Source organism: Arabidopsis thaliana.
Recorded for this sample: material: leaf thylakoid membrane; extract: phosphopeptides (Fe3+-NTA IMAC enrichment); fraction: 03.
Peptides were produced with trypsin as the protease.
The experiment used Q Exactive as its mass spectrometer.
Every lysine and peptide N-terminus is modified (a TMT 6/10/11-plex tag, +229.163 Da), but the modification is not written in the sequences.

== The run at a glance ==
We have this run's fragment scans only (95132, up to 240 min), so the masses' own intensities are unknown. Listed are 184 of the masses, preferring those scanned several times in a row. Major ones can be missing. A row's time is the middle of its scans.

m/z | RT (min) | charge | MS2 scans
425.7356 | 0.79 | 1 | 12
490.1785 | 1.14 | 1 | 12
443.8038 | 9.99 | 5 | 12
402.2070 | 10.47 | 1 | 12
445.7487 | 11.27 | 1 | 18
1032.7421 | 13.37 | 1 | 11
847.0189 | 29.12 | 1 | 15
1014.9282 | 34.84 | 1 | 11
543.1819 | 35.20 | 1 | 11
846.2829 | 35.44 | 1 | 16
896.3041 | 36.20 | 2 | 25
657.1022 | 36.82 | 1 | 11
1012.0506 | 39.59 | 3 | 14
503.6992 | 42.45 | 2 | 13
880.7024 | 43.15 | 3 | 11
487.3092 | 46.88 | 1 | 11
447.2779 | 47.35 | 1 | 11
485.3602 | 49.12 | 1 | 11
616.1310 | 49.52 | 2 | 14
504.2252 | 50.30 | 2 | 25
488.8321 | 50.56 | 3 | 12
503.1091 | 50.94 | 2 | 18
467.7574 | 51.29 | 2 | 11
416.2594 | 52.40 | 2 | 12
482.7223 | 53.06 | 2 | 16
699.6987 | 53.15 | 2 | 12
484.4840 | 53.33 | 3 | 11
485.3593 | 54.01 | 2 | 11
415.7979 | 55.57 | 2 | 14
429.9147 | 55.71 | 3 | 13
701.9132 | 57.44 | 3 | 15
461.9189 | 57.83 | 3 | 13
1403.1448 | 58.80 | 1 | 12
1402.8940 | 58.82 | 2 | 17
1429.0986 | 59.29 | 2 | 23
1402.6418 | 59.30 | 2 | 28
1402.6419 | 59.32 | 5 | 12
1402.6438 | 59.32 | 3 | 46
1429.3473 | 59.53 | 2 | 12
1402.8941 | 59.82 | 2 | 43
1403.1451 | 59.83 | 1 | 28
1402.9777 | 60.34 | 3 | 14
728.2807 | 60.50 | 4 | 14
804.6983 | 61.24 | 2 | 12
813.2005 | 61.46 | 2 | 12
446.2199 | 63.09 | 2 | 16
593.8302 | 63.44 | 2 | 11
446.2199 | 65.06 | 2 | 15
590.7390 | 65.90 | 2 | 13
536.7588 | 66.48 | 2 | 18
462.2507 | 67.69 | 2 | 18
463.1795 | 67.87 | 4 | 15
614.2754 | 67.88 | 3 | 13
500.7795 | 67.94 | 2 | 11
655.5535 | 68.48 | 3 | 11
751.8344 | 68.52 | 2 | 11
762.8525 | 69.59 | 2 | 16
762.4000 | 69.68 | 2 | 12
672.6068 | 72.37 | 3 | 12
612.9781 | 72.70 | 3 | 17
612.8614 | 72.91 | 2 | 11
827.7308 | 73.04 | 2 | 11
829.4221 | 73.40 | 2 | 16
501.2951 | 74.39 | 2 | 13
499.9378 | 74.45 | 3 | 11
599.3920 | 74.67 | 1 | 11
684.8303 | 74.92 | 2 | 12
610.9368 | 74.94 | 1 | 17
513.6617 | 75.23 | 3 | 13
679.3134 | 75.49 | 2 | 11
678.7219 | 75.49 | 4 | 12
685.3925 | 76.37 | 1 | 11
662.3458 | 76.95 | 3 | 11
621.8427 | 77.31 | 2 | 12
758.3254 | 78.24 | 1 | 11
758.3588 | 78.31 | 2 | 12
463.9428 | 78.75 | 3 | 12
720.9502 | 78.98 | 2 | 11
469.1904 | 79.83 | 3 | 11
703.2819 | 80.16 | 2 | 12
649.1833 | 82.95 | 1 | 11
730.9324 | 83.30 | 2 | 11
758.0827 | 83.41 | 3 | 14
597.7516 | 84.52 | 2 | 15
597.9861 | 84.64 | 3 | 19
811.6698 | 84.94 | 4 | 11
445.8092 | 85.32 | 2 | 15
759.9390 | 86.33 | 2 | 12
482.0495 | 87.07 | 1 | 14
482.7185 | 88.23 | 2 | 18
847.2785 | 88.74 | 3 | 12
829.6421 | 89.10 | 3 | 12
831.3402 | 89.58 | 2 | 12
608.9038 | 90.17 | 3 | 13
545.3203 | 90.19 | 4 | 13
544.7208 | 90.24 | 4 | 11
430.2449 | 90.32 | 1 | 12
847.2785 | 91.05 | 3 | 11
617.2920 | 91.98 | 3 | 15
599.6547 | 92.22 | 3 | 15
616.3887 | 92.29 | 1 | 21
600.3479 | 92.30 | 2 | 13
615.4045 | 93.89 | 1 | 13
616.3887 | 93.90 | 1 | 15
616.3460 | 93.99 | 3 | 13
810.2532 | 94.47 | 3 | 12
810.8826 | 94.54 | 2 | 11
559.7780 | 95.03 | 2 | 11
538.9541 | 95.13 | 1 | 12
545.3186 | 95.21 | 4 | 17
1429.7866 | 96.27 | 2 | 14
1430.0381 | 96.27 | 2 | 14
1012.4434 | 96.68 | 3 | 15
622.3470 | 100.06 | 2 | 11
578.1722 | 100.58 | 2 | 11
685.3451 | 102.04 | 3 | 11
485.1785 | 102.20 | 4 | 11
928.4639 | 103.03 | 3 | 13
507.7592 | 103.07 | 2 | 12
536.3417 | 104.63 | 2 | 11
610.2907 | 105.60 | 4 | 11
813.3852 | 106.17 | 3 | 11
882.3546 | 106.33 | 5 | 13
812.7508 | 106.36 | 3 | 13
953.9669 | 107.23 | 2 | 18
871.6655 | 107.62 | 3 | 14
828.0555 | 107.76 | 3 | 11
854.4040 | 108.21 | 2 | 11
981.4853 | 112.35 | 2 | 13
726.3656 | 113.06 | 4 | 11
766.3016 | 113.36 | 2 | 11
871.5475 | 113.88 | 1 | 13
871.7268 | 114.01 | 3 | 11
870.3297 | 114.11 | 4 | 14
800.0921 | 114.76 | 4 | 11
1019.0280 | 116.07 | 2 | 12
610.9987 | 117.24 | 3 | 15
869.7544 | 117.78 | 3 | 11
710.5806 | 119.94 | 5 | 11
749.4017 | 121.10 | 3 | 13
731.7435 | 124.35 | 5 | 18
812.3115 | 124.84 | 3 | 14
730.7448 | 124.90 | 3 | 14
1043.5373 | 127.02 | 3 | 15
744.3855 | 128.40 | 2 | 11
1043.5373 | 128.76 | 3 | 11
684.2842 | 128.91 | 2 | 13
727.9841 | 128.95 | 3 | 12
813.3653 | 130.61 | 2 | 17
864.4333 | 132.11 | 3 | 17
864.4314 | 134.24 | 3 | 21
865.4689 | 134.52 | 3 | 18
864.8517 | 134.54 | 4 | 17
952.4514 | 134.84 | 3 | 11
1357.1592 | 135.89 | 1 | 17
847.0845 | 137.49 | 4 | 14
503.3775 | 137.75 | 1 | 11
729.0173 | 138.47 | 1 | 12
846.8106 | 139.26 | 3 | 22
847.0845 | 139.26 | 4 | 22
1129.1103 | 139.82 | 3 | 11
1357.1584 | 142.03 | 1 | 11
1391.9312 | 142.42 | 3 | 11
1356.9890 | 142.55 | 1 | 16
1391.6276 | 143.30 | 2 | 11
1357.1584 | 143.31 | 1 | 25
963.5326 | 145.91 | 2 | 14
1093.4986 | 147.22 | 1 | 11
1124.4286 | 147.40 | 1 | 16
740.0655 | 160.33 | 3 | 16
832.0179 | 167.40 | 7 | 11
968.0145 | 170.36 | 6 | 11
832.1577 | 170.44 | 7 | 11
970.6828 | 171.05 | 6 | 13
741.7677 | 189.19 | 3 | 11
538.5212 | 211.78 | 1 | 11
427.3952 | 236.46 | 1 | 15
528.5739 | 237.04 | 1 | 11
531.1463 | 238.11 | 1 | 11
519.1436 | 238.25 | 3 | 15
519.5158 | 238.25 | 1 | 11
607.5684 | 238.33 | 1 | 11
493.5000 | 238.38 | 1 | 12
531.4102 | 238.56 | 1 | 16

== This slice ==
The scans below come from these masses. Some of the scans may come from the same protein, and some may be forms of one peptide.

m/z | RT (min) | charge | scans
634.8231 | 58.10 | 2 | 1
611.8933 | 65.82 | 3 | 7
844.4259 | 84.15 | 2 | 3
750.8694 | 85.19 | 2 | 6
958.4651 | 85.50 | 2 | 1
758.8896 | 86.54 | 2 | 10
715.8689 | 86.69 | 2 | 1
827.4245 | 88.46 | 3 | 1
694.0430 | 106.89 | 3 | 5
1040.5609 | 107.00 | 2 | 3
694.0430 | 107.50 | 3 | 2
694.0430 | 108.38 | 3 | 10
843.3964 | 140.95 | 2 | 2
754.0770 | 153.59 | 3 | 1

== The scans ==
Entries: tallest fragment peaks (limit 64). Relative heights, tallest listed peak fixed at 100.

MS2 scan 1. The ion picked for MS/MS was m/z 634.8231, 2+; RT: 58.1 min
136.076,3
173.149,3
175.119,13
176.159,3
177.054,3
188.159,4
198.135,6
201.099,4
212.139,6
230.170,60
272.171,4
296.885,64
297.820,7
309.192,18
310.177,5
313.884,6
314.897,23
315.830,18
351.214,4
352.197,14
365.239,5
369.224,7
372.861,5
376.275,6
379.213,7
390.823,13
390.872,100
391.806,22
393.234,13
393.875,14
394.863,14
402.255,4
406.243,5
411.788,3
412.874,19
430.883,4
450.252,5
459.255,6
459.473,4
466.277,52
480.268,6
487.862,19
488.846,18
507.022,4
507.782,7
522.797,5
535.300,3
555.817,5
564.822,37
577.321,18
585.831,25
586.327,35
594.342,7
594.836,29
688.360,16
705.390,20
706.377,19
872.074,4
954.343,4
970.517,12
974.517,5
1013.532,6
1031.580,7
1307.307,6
Leading candidate: YSRS[Phospho]PPPR [near certain, 99%]
Fragment ions:
ion	m/z
y(1)	175.119
y(2)	272.171
y(3)	369.224
y(4)	466.277
b(1)	393.234
b(2)	480.268
y(3)-H2O	351.214
y(3)-NH3	352.197
y(5)-H3PO4	535.300
b(4)-H3PO4	705.390
b(6)-H3PO4++	450.252
a(1)	365.239
parent-H3PO4++	585.831
immonium Y	136.076
whole tag	230.170

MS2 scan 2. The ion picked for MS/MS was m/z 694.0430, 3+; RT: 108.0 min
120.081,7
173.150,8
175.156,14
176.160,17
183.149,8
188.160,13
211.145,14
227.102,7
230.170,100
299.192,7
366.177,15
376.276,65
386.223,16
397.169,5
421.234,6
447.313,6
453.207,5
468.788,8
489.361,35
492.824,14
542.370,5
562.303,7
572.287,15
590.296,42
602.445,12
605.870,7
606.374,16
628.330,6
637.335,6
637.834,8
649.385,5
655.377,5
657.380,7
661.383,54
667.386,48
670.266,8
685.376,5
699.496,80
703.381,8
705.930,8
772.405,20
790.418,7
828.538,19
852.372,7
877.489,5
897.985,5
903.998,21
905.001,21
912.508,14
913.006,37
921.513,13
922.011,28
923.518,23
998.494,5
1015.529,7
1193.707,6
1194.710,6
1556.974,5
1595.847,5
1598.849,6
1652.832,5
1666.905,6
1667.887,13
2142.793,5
Leading candidate: S[Phospho]SGEISPEREPLIK [very likely, 95%]
Fragment ions:
ion	m/z
y(1)	376.276
y(2)	489.361
y(3)	602.445
y(4)	699.496
y(5)	828.538
y(6)++	492.824
y(8)++	605.870
y(9)++	649.385
y(10)++	705.930
b(1)	397.169
b(4)	670.266
y(8)-NH3	1193.707
b(2)-H3PO4	386.223
b(4)-H3PO4	572.287
b(5)-H3PO4	685.376
b(6)-H3PO4	772.405
b(6)-H2O	852.372
b(8)-H3PO4	998.494
parent-H3PO4+++	661.383
whole tag	230.170
y(8)-NH3 13C	1194.710

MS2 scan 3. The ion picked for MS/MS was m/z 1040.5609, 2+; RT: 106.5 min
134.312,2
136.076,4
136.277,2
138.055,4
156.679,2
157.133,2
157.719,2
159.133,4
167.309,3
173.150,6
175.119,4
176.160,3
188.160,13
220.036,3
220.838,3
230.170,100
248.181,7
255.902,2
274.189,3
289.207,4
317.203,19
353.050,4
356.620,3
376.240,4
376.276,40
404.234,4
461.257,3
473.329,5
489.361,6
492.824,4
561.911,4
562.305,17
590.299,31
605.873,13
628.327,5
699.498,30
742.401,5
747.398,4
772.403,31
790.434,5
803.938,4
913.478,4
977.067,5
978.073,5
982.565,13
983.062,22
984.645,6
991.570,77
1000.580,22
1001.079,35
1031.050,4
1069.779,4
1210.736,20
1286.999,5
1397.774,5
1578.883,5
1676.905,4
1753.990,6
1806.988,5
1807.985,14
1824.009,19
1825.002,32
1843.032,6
Same neutral mass as scan 2, at another charge. A modification may sit on another residue here, which would move the fragments between the two sites. Recurring here: that scan's y(1), y(2), y(4) and y(8)++.
Leading candidate: SSGEIS[Phospho]PEREPLIK [near certain, 99%]
Fragment ions:
ion	m/z
y(1)	376.276
y(2)	489.361
y(4)	699.498
y(6)	984.645
y(8)	1210.736
y(8)++	605.873
b(1)	317.203
b(2)	404.234
b(3)	461.257
b(4)	590.299
b(6)-H3PO4	772.403
b(12)-H3PO4++	747.398
b(13)-H3PO4++	803.938
a(1)	289.207
a(2)	376.240
a(4)	562.305
parent-H3PO4++	991.570
whole tag	230.170

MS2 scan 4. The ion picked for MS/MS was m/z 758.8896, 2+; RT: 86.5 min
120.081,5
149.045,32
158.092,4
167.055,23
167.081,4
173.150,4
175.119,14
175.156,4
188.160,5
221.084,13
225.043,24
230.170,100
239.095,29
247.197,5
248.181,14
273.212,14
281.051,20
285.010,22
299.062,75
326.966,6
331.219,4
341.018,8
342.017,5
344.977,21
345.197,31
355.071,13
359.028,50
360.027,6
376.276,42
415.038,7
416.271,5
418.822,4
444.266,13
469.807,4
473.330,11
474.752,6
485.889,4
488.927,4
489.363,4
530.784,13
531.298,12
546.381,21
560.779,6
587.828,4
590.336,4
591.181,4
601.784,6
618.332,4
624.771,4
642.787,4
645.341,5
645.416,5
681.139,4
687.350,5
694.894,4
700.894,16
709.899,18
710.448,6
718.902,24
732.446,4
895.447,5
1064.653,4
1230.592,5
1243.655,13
Leading candidate: DVSSS[Phospho]ADGLK [very likely, 95%]
Fragment ions:
ion	m/z
y(1)	376.276
y(2)	489.363
y(3)	546.381
y(5)	732.446
b(1)	345.197
b(2)	444.266
b(3)	531.298
b(4)	618.332
b(5)-H3PO4	687.350
a(2)	416.271
a(4)	590.336
parent-H3PO4++	709.899
whole tag	230.170

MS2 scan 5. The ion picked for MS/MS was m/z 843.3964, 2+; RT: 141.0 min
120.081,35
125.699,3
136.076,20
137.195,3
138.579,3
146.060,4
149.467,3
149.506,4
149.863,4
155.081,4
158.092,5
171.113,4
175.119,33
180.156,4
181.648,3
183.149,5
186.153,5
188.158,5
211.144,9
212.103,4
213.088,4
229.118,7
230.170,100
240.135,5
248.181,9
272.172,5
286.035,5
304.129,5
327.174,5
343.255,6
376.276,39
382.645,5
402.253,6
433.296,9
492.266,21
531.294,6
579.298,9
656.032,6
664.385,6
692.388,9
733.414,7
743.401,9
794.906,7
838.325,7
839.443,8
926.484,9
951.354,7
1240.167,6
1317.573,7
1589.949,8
Leading candidate: FDSLFSPSSFS[Phospho]R [toss-up, 40%]; FDSLFSPS[Phospho]SFSR [long shot, 30%]; FDSLFSPSS[Phospho]FSR [long shot, 25%]
Localization is not certain.
Fragment ions for the first candidate:
ion	m/z
y(1)	175.119
b(2)	492.266
b(3)	579.298
b(4)	692.388
b(6)	926.484
y(1)-NH3	158.092
a(4)	664.385
immonium F	120.081
whole tag	230.170

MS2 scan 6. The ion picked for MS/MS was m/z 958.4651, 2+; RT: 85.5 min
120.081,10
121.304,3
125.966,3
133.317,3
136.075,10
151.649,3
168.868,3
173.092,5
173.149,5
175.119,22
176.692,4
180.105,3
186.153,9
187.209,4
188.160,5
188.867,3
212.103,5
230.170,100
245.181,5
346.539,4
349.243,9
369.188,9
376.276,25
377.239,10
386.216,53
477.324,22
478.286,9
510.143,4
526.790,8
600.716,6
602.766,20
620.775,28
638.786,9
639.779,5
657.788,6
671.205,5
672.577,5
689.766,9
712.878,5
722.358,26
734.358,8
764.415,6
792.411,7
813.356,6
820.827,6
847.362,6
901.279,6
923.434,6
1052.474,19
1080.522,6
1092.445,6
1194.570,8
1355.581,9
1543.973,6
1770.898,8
Leading candidate: FTEDNSEEEETK [near certain, 99%]
Fragment ions:
ion	m/z
y(1)	376.276
y(2)	477.324
y(7)	1080.522
y(8)	1194.570
b(1)	377.239
b(2)	478.286
b(4)	722.358
b(6)	923.434
b(7)	1052.474
a(1)	349.243
immonium F	120.081
whole tag	230.170

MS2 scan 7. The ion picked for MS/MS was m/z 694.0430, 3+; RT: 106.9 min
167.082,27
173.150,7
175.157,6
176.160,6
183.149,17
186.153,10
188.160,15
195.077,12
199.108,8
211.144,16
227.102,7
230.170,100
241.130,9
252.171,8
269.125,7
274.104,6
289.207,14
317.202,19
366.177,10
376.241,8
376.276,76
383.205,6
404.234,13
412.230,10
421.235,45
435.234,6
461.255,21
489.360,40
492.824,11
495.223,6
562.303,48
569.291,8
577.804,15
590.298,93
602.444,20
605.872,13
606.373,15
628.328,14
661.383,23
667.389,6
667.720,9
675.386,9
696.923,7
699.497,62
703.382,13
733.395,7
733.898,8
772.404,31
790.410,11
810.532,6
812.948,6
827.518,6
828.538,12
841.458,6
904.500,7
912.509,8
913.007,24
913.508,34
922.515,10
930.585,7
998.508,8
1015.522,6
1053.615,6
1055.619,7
The same precursor as scan 2. A modification may sit on another residue here, which would move the fragments between the two sites. Shared peaks include scan 2's y(1), y(2), y(3), y(4), y(5), y(6)++ and y(8)++.
Leading candidate: SSGEIS[Phospho]PEREPLIK [near certain, 99%]
Fragment ions:
ion	m/z
y(1)	376.276
y(2)	489.360
y(3)	602.444
y(4)	699.497
y(5)	828.538
y(6)++	492.824
y(8)++	605.872
b(1)	317.202
b(2)	404.234
b(3)	461.255
b(4)	590.298
b(5)	703.382
y(5)-H2O	810.532
y(10)-H3PO4++	696.923
b(6)-H3PO4	772.404
b(8)-H3PO4	998.508
b(9)-H3PO4++	577.804
a(1)	289.207
a(2)	376.241
a(4)	562.303
a(5)	675.386
parent-H3PO4+++	661.383
int(PL-CO)	183.149
int(PE-CO)	199.108
int(PL)	211.144
int(PE)	227.102
int(SGE)	274.104
int(PER)	383.205
whole tag	230.170
y(8)++ 13C	606.373

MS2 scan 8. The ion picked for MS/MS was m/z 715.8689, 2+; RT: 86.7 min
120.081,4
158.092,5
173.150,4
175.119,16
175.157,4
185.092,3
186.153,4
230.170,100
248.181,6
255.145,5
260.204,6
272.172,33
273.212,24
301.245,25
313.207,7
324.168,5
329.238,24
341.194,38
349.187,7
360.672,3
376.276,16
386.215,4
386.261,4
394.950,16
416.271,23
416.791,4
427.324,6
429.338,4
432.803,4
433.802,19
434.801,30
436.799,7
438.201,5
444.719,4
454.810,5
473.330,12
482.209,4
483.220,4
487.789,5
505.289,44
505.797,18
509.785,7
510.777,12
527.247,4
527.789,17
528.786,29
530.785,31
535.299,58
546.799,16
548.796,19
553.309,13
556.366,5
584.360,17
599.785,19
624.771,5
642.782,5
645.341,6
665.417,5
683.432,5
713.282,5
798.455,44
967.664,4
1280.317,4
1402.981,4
Leading candidate: VSPAVDPPS[Phospho]PR [near certain, 99%]
Fragment ions:
ion	m/z
y(1)	175.119
y(2)	272.172
b(1)	329.238
b(2)	416.271
b(4)	584.360
b(5)	683.432
b(6)	798.455
y(1)-NH3	158.092
y(2)-NH3	255.145
y(3)-H3PO4	341.194
y(5)-H3PO4	535.299
b(5)-H2O	665.417
a(1)	301.245
a(4)	556.366
whole tag	230.170

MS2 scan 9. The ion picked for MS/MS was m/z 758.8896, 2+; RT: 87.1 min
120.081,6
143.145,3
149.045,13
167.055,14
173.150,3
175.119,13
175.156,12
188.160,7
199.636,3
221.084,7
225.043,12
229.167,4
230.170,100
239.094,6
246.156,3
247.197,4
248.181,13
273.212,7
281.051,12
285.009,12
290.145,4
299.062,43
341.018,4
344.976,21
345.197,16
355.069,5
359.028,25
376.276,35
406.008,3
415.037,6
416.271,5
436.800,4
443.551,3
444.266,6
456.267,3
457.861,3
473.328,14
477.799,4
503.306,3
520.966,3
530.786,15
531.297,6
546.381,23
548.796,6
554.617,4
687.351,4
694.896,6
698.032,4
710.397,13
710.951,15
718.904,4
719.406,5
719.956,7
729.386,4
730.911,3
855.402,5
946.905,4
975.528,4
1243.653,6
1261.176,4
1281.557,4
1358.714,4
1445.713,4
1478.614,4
Same precursor as scan 4. A modification may sit on another residue here, which would move the fragments between the two sites. The peaks in common include scan 4's b(1), b(2), b(3), y(1) and y(3).
Leading candidate: DVSS[Phospho]SADGLK [toss-up, 55%]; DVSSS[Phospho]ADGLK [toss-up, 45%]
Localization is not certain.
Fragment ions for the first candidate:
ion	m/z
y(1)	376.276
y(3)	546.381
b(1)	345.197
b(2)	444.266
b(3)	531.297
y(8)-H3PO4	975.528
b(5)-H3PO4	687.351
a(2)	416.271
a(3)	503.306
whole tag	230.170

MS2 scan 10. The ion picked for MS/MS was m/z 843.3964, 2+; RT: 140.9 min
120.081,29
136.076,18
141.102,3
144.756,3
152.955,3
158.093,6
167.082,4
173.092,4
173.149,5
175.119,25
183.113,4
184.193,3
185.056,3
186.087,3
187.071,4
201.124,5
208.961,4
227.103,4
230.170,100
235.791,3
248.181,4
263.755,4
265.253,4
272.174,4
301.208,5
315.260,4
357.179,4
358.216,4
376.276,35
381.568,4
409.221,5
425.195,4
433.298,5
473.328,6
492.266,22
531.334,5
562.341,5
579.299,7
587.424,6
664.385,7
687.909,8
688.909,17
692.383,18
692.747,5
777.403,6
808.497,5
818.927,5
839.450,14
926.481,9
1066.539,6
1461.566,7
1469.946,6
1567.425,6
Leading candidate: FDSLFSPSS[Phospho]FSR [toss-up, 50%]; FDSLFSPS[Phospho]SFSR [toss-up, 40%]
Localization is not certain.
Fragment ions for the first candidate:
ion	m/z
y(1)	175.119
y(3)	409.221
b(2)	492.266
b(3)	579.299
b(4)	692.383
b(5)	839.450
b(6)	926.481
y(1)-NH3	158.093
a(4)	664.385
immonium F	120.081
whole tag	230.170

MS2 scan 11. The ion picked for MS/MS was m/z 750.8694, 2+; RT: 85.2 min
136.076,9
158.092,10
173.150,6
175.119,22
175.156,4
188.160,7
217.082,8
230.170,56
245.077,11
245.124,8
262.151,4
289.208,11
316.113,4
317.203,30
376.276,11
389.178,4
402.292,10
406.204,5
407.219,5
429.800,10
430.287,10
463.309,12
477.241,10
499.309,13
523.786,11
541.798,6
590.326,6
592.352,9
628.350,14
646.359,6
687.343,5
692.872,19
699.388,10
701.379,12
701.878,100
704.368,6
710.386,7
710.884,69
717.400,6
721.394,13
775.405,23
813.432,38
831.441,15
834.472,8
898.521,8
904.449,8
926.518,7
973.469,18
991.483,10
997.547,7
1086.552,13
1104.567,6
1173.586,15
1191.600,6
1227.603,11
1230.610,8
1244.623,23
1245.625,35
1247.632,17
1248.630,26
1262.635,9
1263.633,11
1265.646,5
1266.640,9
Leading candidate: SIS[Phospho]EANIAGSSR [near certain, 99%]
Fragment ions:
ion	m/z
y(1)	175.119
y(2)	262.151
y(4)	406.204
y(5)	477.241
y(6)	590.326
y(7)	704.368
y(8)	775.405
y(9)	904.449
b(1)	317.203
b(2)	430.287
y(1)-NH3	158.092
y(2)-NH3	245.124
y(4)-NH3	389.178
y(7)-NH3	687.343
y(10)-H3PO4	973.469
y(11)-H3PO4	1086.552
b(3)-H3PO4	499.309
b(4)-H3PO4	628.350
b(5)-H3PO4	699.388
b(6)-H3PO4	813.432
b(7)-H3PO4	926.518
b(8)-H3PO4	997.547
a(1)	289.208
a(2)	402.292
parent-H3PO4++	701.878
whole tag	230.170

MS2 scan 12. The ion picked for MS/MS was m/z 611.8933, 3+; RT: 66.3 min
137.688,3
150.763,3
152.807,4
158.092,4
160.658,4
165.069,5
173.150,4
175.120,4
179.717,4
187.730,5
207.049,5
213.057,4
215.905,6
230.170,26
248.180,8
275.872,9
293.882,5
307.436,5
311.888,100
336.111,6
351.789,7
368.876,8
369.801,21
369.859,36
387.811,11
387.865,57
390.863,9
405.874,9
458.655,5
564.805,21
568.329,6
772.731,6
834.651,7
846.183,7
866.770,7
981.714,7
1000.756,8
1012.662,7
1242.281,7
Leading candidate: no confident match

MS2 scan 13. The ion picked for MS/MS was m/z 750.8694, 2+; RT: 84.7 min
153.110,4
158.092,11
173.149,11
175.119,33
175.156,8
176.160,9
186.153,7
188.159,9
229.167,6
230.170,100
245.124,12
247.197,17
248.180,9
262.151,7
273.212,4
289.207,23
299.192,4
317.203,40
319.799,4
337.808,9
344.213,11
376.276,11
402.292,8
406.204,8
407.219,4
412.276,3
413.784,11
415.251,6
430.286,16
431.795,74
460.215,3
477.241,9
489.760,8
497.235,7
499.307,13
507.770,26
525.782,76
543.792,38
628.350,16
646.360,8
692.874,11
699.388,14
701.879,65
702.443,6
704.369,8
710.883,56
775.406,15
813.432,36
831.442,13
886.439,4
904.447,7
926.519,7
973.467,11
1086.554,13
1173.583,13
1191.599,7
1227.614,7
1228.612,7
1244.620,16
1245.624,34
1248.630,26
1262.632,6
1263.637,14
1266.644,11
Same precursor as scan 11. The peaks in common include that scan's b(2), y(1), y(2), y(4), y(5), y(7), y(8) and y(9).
Leading candidate: SIS[Phospho]EANIAGSSR [near certain, 99%]
Fragment ions:
ion	m/z
y(1)	175.119
y(2)	262.151
y(4)	406.204
y(5)	477.241
y(7)	704.369
y(8)	775.406
y(9)	904.447
b(1)	317.203
b(2)	430.286
y(1)-NH3	158.092
y(2)-NH3	245.124
y(5)-NH3	460.215
y(9)-H2O	886.439
y(10)-H3PO4	973.467
y(11)-H3PO4	1086.554
b(2)-H2O	412.276
b(3)-H3PO4	499.307
b(4)-H3PO4	628.350
b(5)-H3PO4	699.388
b(6)-H3PO4	813.432
b(7)-H3PO4	926.519
a(1)	289.207
a(2)	402.292
parent-H3PO4++	701.879
whole tag	230.170

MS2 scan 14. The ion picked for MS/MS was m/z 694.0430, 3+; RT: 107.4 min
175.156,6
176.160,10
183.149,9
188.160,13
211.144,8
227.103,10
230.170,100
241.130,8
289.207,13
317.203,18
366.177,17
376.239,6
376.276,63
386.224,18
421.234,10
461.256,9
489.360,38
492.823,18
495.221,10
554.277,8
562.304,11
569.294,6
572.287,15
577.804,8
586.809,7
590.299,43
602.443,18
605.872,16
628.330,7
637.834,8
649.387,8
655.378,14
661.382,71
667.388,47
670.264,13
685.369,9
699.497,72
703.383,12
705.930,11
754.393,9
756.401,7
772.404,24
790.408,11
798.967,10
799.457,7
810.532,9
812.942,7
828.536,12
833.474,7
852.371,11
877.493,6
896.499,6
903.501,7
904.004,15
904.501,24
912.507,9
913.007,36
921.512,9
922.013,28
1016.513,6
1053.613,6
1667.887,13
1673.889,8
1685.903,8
Same precursor as scan 2. A modification may sit on another residue here, which would move the fragments between the two sites. Recurring here: that scan's y(2), y(3), y(4), y(5), y(6)++, y(8)++, y(9)++ and y(10)++.
Leading candidate: SS[Phospho]GEISPEREPLIK [very likely, 95%]
Fragment ions:
ion	m/z
y(1)	376.276
y(2)	489.360
y(3)	602.443
y(4)	699.497
y(5)	828.536
y(6)++	492.823
y(8)++	605.872
y(9)++	649.387
y(10)++	705.930
y(12)++	798.967
b(1)	317.203
b(4)	670.264
y(5)-H2O	810.532
y(13)-H3PO4++	833.474
b(2)-H3PO4	386.224
b(4)-H3PO4	572.287
b(5)-H3PO4	685.369
b(6)-H3PO4	772.404
b(6)-H2O	852.371
b(9)-H3PO4++	577.804
a(1)	289.207
parent-H3PO4+++	661.382
int(PL-CO)	183.149
int(PL)	211.144
int(PE)	227.103
whole tag	230.170

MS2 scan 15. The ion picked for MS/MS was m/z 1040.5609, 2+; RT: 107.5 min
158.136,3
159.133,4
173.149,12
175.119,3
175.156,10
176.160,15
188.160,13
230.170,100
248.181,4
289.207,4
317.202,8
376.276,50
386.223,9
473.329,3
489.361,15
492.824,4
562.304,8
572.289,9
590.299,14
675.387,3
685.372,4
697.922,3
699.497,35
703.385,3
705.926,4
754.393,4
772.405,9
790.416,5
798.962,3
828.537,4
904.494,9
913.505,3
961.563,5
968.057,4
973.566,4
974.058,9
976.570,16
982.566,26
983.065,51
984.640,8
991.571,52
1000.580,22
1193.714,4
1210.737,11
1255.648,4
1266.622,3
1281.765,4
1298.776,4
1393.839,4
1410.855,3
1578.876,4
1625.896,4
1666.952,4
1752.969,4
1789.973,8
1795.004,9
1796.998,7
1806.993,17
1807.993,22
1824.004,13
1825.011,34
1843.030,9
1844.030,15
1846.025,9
Same precursor as scan 3. A modification may sit on another residue here, which would move the fragments between the two sites. Shared peaks include that scan's b(1), y(1), y(2), y(4), y(6) and y(8).
Leading candidate: SS[Phospho]GEISPEREPLIK [very likely, 85%]; SSGEIS[Phospho]PEREPLIK [long shot, 10%]
Localization is not certain.
Fragment ions for the first candidate:
ion	m/z
y(1)	376.276
y(2)	489.361
y(4)	699.497
y(5)	828.537
y(6)	984.640
y(8)	1210.737
y(10)	1410.855
y(10)++	705.926
y(12)++	798.962
b(1)	317.202
y(8)-NH3	1193.714
b(2)-H3PO4	386.223
b(4)-H3PO4	572.289
b(5)-H3PO4	685.372
b(6)-H3PO4	772.405
a(1)	289.207
parent-H3PO4++	991.571
whole tag	230.170

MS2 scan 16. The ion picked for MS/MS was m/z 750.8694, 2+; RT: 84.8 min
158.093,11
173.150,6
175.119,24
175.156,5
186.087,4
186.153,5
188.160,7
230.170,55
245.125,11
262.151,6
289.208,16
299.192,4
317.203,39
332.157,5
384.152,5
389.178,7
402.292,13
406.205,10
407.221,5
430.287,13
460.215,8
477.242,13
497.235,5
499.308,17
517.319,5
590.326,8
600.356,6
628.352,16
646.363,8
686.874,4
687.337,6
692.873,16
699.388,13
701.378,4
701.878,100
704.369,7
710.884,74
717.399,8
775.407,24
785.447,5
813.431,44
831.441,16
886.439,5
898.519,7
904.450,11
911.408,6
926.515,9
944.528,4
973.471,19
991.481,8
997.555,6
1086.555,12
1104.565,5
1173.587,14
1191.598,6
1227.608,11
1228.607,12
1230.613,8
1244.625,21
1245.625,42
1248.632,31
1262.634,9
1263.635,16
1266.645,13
The same precursor as scan 11 and at about the same time. The peaks in common include scan 11's y(1), y(2), y(4), y(5), y(6), y(7), y(8) and y(9).
Leading candidate: SIS[Phospho]EANIAGSSR [near certain, 99%]
Fragment ions:
ion	m/z
y(1)	175.119
y(2)	262.151
y(4)	406.205
y(5)	477.242
y(6)	590.326
y(7)	704.369
y(8)	775.407
y(9)	904.450
b(1)	317.203
b(2)	430.287
b(6)	911.408
y(1)-NH3	158.093
y(2)-NH3	245.125
y(3)-NH3	332.157
y(4)-NH3	389.178
y(5)-NH3	460.215
y(7)-NH3	687.337
y(9)-H2O	886.439
y(10)-H3PO4	973.471
y(11)-H3PO4	1086.555
b(3)-H3PO4	499.308
b(4)-H3PO4	628.352
b(5)-H3PO4	699.388
b(6)-H3PO4	813.431
b(7)-H3PO4	926.515
b(8)-H3PO4	997.555
a(1)	289.208
a(2)	402.292
parent-H3PO4++	701.878
int(AN)	186.087
whole tag	230.170

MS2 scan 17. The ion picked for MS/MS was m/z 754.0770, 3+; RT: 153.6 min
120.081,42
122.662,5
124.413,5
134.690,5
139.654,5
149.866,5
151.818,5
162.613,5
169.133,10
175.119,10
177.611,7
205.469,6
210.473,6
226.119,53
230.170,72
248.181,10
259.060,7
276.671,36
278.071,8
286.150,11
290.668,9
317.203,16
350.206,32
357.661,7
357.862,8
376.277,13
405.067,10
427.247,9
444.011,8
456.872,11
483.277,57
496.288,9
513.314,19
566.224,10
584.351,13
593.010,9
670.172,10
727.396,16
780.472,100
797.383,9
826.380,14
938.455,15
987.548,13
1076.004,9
Leading candidate: SPS[Phospho]PFLFAPQVPVAPLQR [near certain, 98%]
Fragment ions:
ion	m/z
y(1)	175.119
y(4)	513.314
y(5)	584.351
y(7)	780.472
b(1)	317.203
b(6)	938.455
y(2)-NH3	286.150
y(4)-NH3	496.288
b(3)-H3PO4	483.277
b(5)-H3PO4	727.396
b(7)-H3PO4	987.548
int(PQ)	226.119
immonium F	120.081
whole tag	230.170

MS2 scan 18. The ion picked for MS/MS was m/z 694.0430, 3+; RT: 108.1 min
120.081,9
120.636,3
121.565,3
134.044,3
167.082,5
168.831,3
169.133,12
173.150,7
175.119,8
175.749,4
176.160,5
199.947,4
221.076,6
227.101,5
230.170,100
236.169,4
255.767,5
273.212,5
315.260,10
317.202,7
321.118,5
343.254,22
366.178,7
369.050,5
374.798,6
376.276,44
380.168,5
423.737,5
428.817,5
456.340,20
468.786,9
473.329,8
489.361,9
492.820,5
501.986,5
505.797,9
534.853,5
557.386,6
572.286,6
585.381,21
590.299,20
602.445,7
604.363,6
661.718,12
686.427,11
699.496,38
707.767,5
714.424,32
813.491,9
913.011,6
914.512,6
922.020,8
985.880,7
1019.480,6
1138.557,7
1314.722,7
Same precursor as scan 2 and at about the same time. A modification may sit on another residue here, which would move the fragments between the two sites. Shared peaks include that scan's y(1), y(2), y(3), y(4) and y(6)++.
Leading candidate: SSGEIS[Phospho]PEREPLIK [near certain, 98%]
Fragment ions:
ion	m/z
y(1)	376.276
y(2)	489.361
y(3)	602.445
y(4)	699.496
y(6)++	492.820
b(1)	317.202
b(4)	590.299
b(4)-H2O	572.286
whole tag	230.170

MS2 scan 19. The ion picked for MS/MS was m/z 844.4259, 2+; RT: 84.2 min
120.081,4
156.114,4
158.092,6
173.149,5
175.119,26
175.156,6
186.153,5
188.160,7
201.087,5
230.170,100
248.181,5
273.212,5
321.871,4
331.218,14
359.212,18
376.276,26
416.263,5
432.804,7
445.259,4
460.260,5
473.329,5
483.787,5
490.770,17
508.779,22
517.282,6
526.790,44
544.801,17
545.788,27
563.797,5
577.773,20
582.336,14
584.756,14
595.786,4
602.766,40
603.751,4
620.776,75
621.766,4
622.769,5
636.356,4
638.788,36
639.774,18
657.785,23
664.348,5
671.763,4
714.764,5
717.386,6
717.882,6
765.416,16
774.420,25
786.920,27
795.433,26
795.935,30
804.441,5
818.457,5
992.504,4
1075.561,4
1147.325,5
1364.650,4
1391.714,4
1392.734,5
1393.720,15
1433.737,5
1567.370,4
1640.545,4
Leading candidate: ETGFSTRPS[Phospho]LQR [very likely, 85%]; ETGFST[Phospho]RPSLQR [long shot, 5%]; ETGFS[Phospho]TRPSLQR [long shot, 5%]
Localization is not certain.
Fragment ions for the first candidate:
ion	m/z
y(1)	175.119
y(3)	416.263
b(1)	359.212
b(2)	460.260
b(3)	517.282
b(4)	664.348
y(1)-NH3	158.092
y(5)-H3PO4	582.336
y(9)-NH3++	577.773
a(1)	331.218
a(4)	636.356
parent-H3PO4++	795.433
immonium F	120.081
whole tag	230.170
parent-H3PO4++ 13C	795.935

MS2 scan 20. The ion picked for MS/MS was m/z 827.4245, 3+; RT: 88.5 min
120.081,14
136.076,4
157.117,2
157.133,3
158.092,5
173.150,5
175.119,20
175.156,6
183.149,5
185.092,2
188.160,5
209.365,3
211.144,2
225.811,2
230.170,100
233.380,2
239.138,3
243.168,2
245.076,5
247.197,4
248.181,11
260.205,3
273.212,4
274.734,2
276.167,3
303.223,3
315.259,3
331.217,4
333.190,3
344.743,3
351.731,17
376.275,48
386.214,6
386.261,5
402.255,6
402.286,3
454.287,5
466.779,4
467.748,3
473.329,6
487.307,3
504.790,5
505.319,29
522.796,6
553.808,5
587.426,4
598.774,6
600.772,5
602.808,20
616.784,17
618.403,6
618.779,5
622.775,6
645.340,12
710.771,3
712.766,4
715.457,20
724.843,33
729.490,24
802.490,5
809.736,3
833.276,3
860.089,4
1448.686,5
Leading candidate: KDEEEDEDETSPIEK [near certain, 99%]
Fragment ions:
ion	m/z
y(1)	376.275
y(2)	505.319
y(3)	618.403
y(4)	715.457
y(5)	802.490
b(1)	587.426
b(2)++	351.731
b(6)++	602.808
b(8)	1448.686
b(8)++	724.843
y(2)-H2O	487.307
whole tag	230.170

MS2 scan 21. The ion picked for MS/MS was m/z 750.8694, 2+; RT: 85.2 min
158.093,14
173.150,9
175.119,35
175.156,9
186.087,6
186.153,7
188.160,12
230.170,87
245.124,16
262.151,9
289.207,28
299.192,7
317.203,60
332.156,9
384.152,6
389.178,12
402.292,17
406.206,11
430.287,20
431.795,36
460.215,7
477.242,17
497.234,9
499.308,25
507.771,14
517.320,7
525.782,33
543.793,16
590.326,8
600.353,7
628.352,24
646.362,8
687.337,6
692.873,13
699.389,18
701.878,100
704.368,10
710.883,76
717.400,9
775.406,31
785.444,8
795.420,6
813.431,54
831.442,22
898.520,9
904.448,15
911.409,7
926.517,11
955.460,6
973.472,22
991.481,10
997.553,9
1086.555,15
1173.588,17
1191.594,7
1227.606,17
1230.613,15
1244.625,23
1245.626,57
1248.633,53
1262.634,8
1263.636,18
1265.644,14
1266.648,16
Same precursor as scan 11 and at about the same time. Recurring here: that scan's y(1), y(2), y(4), y(5), y(6), y(7), y(8) and y(9).
Leading candidate: SIS[Phospho]EANIAGSSR [near certain, 99%]
Fragment ions:
ion	m/z
y(1)	175.119
y(2)	262.151
y(4)	406.206
y(5)	477.242
y(6)	590.326
y(7)	704.368
y(8)	775.406
y(9)	904.448
b(1)	317.203
b(2)	430.287
b(6)	911.409
y(1)-NH3	158.093
y(2)-NH3	245.124
y(3)-NH3	332.156
y(4)-NH3	389.178
y(5)-NH3	460.215
y(7)-NH3	687.337
y(10)-H3PO4	973.472
y(11)-H3PO4	1086.555
b(3)-H3PO4	499.308
b(4)-H3PO4	628.352
b(5)-H3PO4	699.389
b(6)-H3PO4	813.431
b(7)-H3PO4	926.517
b(8)-H3PO4	997.553
a(1)	289.207
a(2)	402.292
parent-H3PO4++	701.878
int(AN)	186.087
whole tag	230.170

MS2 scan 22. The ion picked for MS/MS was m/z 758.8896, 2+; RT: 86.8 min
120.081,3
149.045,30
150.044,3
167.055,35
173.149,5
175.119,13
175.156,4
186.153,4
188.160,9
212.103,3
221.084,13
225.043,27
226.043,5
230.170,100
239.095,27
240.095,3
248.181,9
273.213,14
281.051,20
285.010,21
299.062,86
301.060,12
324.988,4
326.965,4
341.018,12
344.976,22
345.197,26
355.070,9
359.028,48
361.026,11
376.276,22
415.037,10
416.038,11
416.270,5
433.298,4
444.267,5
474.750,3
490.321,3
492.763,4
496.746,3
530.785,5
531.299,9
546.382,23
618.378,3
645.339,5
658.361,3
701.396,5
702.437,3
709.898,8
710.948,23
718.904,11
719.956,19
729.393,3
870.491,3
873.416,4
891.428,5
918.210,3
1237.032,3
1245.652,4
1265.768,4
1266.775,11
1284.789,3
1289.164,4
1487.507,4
Same precursor as scan 4 and at about the same time. A modification may sit on another residue here, which would move the fragments between the two sites. The peaks in common include that scan's b(1), b(2), b(3), y(1) and y(3).
Leading candidate: DVSS[Phospho]SADGLK [toss-up, 55%]; DVSSS[Phospho]ADGLK [long shot, 30%]
Localization is not certain.
Fragment ions for the first candidate:
ion	m/z
y(1)	376.276
y(3)	546.382
b(1)	345.197
b(2)	444.267
b(3)	531.299
b(7)-H3PO4	873.416
a(2)	416.270
parent-H3PO4++	709.898
whole tag	230.170

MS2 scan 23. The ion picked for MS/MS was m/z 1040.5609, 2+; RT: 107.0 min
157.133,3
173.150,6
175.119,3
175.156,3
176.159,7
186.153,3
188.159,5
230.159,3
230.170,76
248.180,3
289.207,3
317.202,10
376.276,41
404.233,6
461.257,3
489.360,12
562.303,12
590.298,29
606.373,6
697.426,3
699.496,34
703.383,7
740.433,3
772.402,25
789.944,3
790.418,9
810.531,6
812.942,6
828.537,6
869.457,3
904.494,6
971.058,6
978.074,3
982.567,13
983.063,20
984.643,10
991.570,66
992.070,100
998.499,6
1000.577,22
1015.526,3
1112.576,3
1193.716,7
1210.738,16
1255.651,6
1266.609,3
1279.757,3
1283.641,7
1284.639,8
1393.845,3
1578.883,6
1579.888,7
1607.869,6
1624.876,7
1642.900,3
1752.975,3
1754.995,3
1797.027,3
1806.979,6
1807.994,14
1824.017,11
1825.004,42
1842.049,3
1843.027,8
The same precursor as scan 3. Recurring here: that scan's b(2), b(3), b(4), y(1), y(2), y(4), y(6) and y(8).
Leading candidate: SSGEIS[Phospho]PEREPLIK [near certain, 99%]
Fragment ions:
ion	m/z
y(1)	376.276
y(2)	489.360
y(4)	699.496
y(5)	828.537
y(6)	984.643
y(8)	1210.738
b(1)	317.202
b(2)	404.233
b(3)	461.257
b(4)	590.298
b(5)	703.383
y(5)-H2O	810.531
y(8)-NH3	1193.716
y(9)-H3PO4	1279.757
b(6)-H3PO4	772.402
b(7)-H3PO4	869.457
b(8)-H3PO4	998.499
b(10)-H3PO4	1283.641
a(1)	289.207
a(4)	562.303
parent-H3PO4++	991.570
whole tag	230.170
parent-H3PO4++ 13C	992.070
b(10)-H3PO4 13C	1284.639

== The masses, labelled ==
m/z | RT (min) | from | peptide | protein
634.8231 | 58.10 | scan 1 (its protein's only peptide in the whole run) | YSRS[Phospho]PPPR | SCL30A (rests on one peptide)
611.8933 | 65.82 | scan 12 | not assigned | -
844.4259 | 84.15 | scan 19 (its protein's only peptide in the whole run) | ETGFSTRPS[Phospho]LQR (site uncertain) | non-specific serine/threonine protein kinase (A0A178WLG7) (rests on one peptide)
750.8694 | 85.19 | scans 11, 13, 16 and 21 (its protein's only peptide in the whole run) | SIS[Phospho]EANIAGSSR | POT3 (rests on one peptide)
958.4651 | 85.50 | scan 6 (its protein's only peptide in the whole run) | FTEDNSEEEETK | CSU1 (rests on one peptide)
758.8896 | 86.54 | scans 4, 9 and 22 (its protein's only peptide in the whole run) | DVSSS[Phospho]ADGLK | UPL2 (rests on one peptide)
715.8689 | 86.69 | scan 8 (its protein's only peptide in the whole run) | VSPAVDPPS[Phospho]PR | At1g80180 (or a close relative) (rests on one peptide)
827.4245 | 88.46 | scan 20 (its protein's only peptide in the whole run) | KDEEEDEDETSPIEK | AATP1 (rests on one peptide)
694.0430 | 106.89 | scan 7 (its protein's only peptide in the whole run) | SSGEIS[Phospho]PEREPLIK | At5g17010 (rests on one peptide)
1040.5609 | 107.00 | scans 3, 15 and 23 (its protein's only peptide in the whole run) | SSGEIS[Phospho]PEREPLIK | At5g17010 (rests on one peptide)
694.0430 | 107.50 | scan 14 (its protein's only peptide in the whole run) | SS[Phospho]GEISPEREPLIK | At5g17010 (rests on one peptide)
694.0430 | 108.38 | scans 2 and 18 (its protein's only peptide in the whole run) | SSGEIS[Phospho]PEREPLIK | At5g17010 (rests on one peptide)
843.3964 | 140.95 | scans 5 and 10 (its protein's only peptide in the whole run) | FDSLFSPSS[Phospho]FSR (site uncertain) | Uncharacterized protein (A0A5S9XX56) (rests on one peptide)
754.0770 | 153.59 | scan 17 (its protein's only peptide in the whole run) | SPS[Phospho]PFLFAPQVPVAPLQR | KINB1 (rests on one peptide)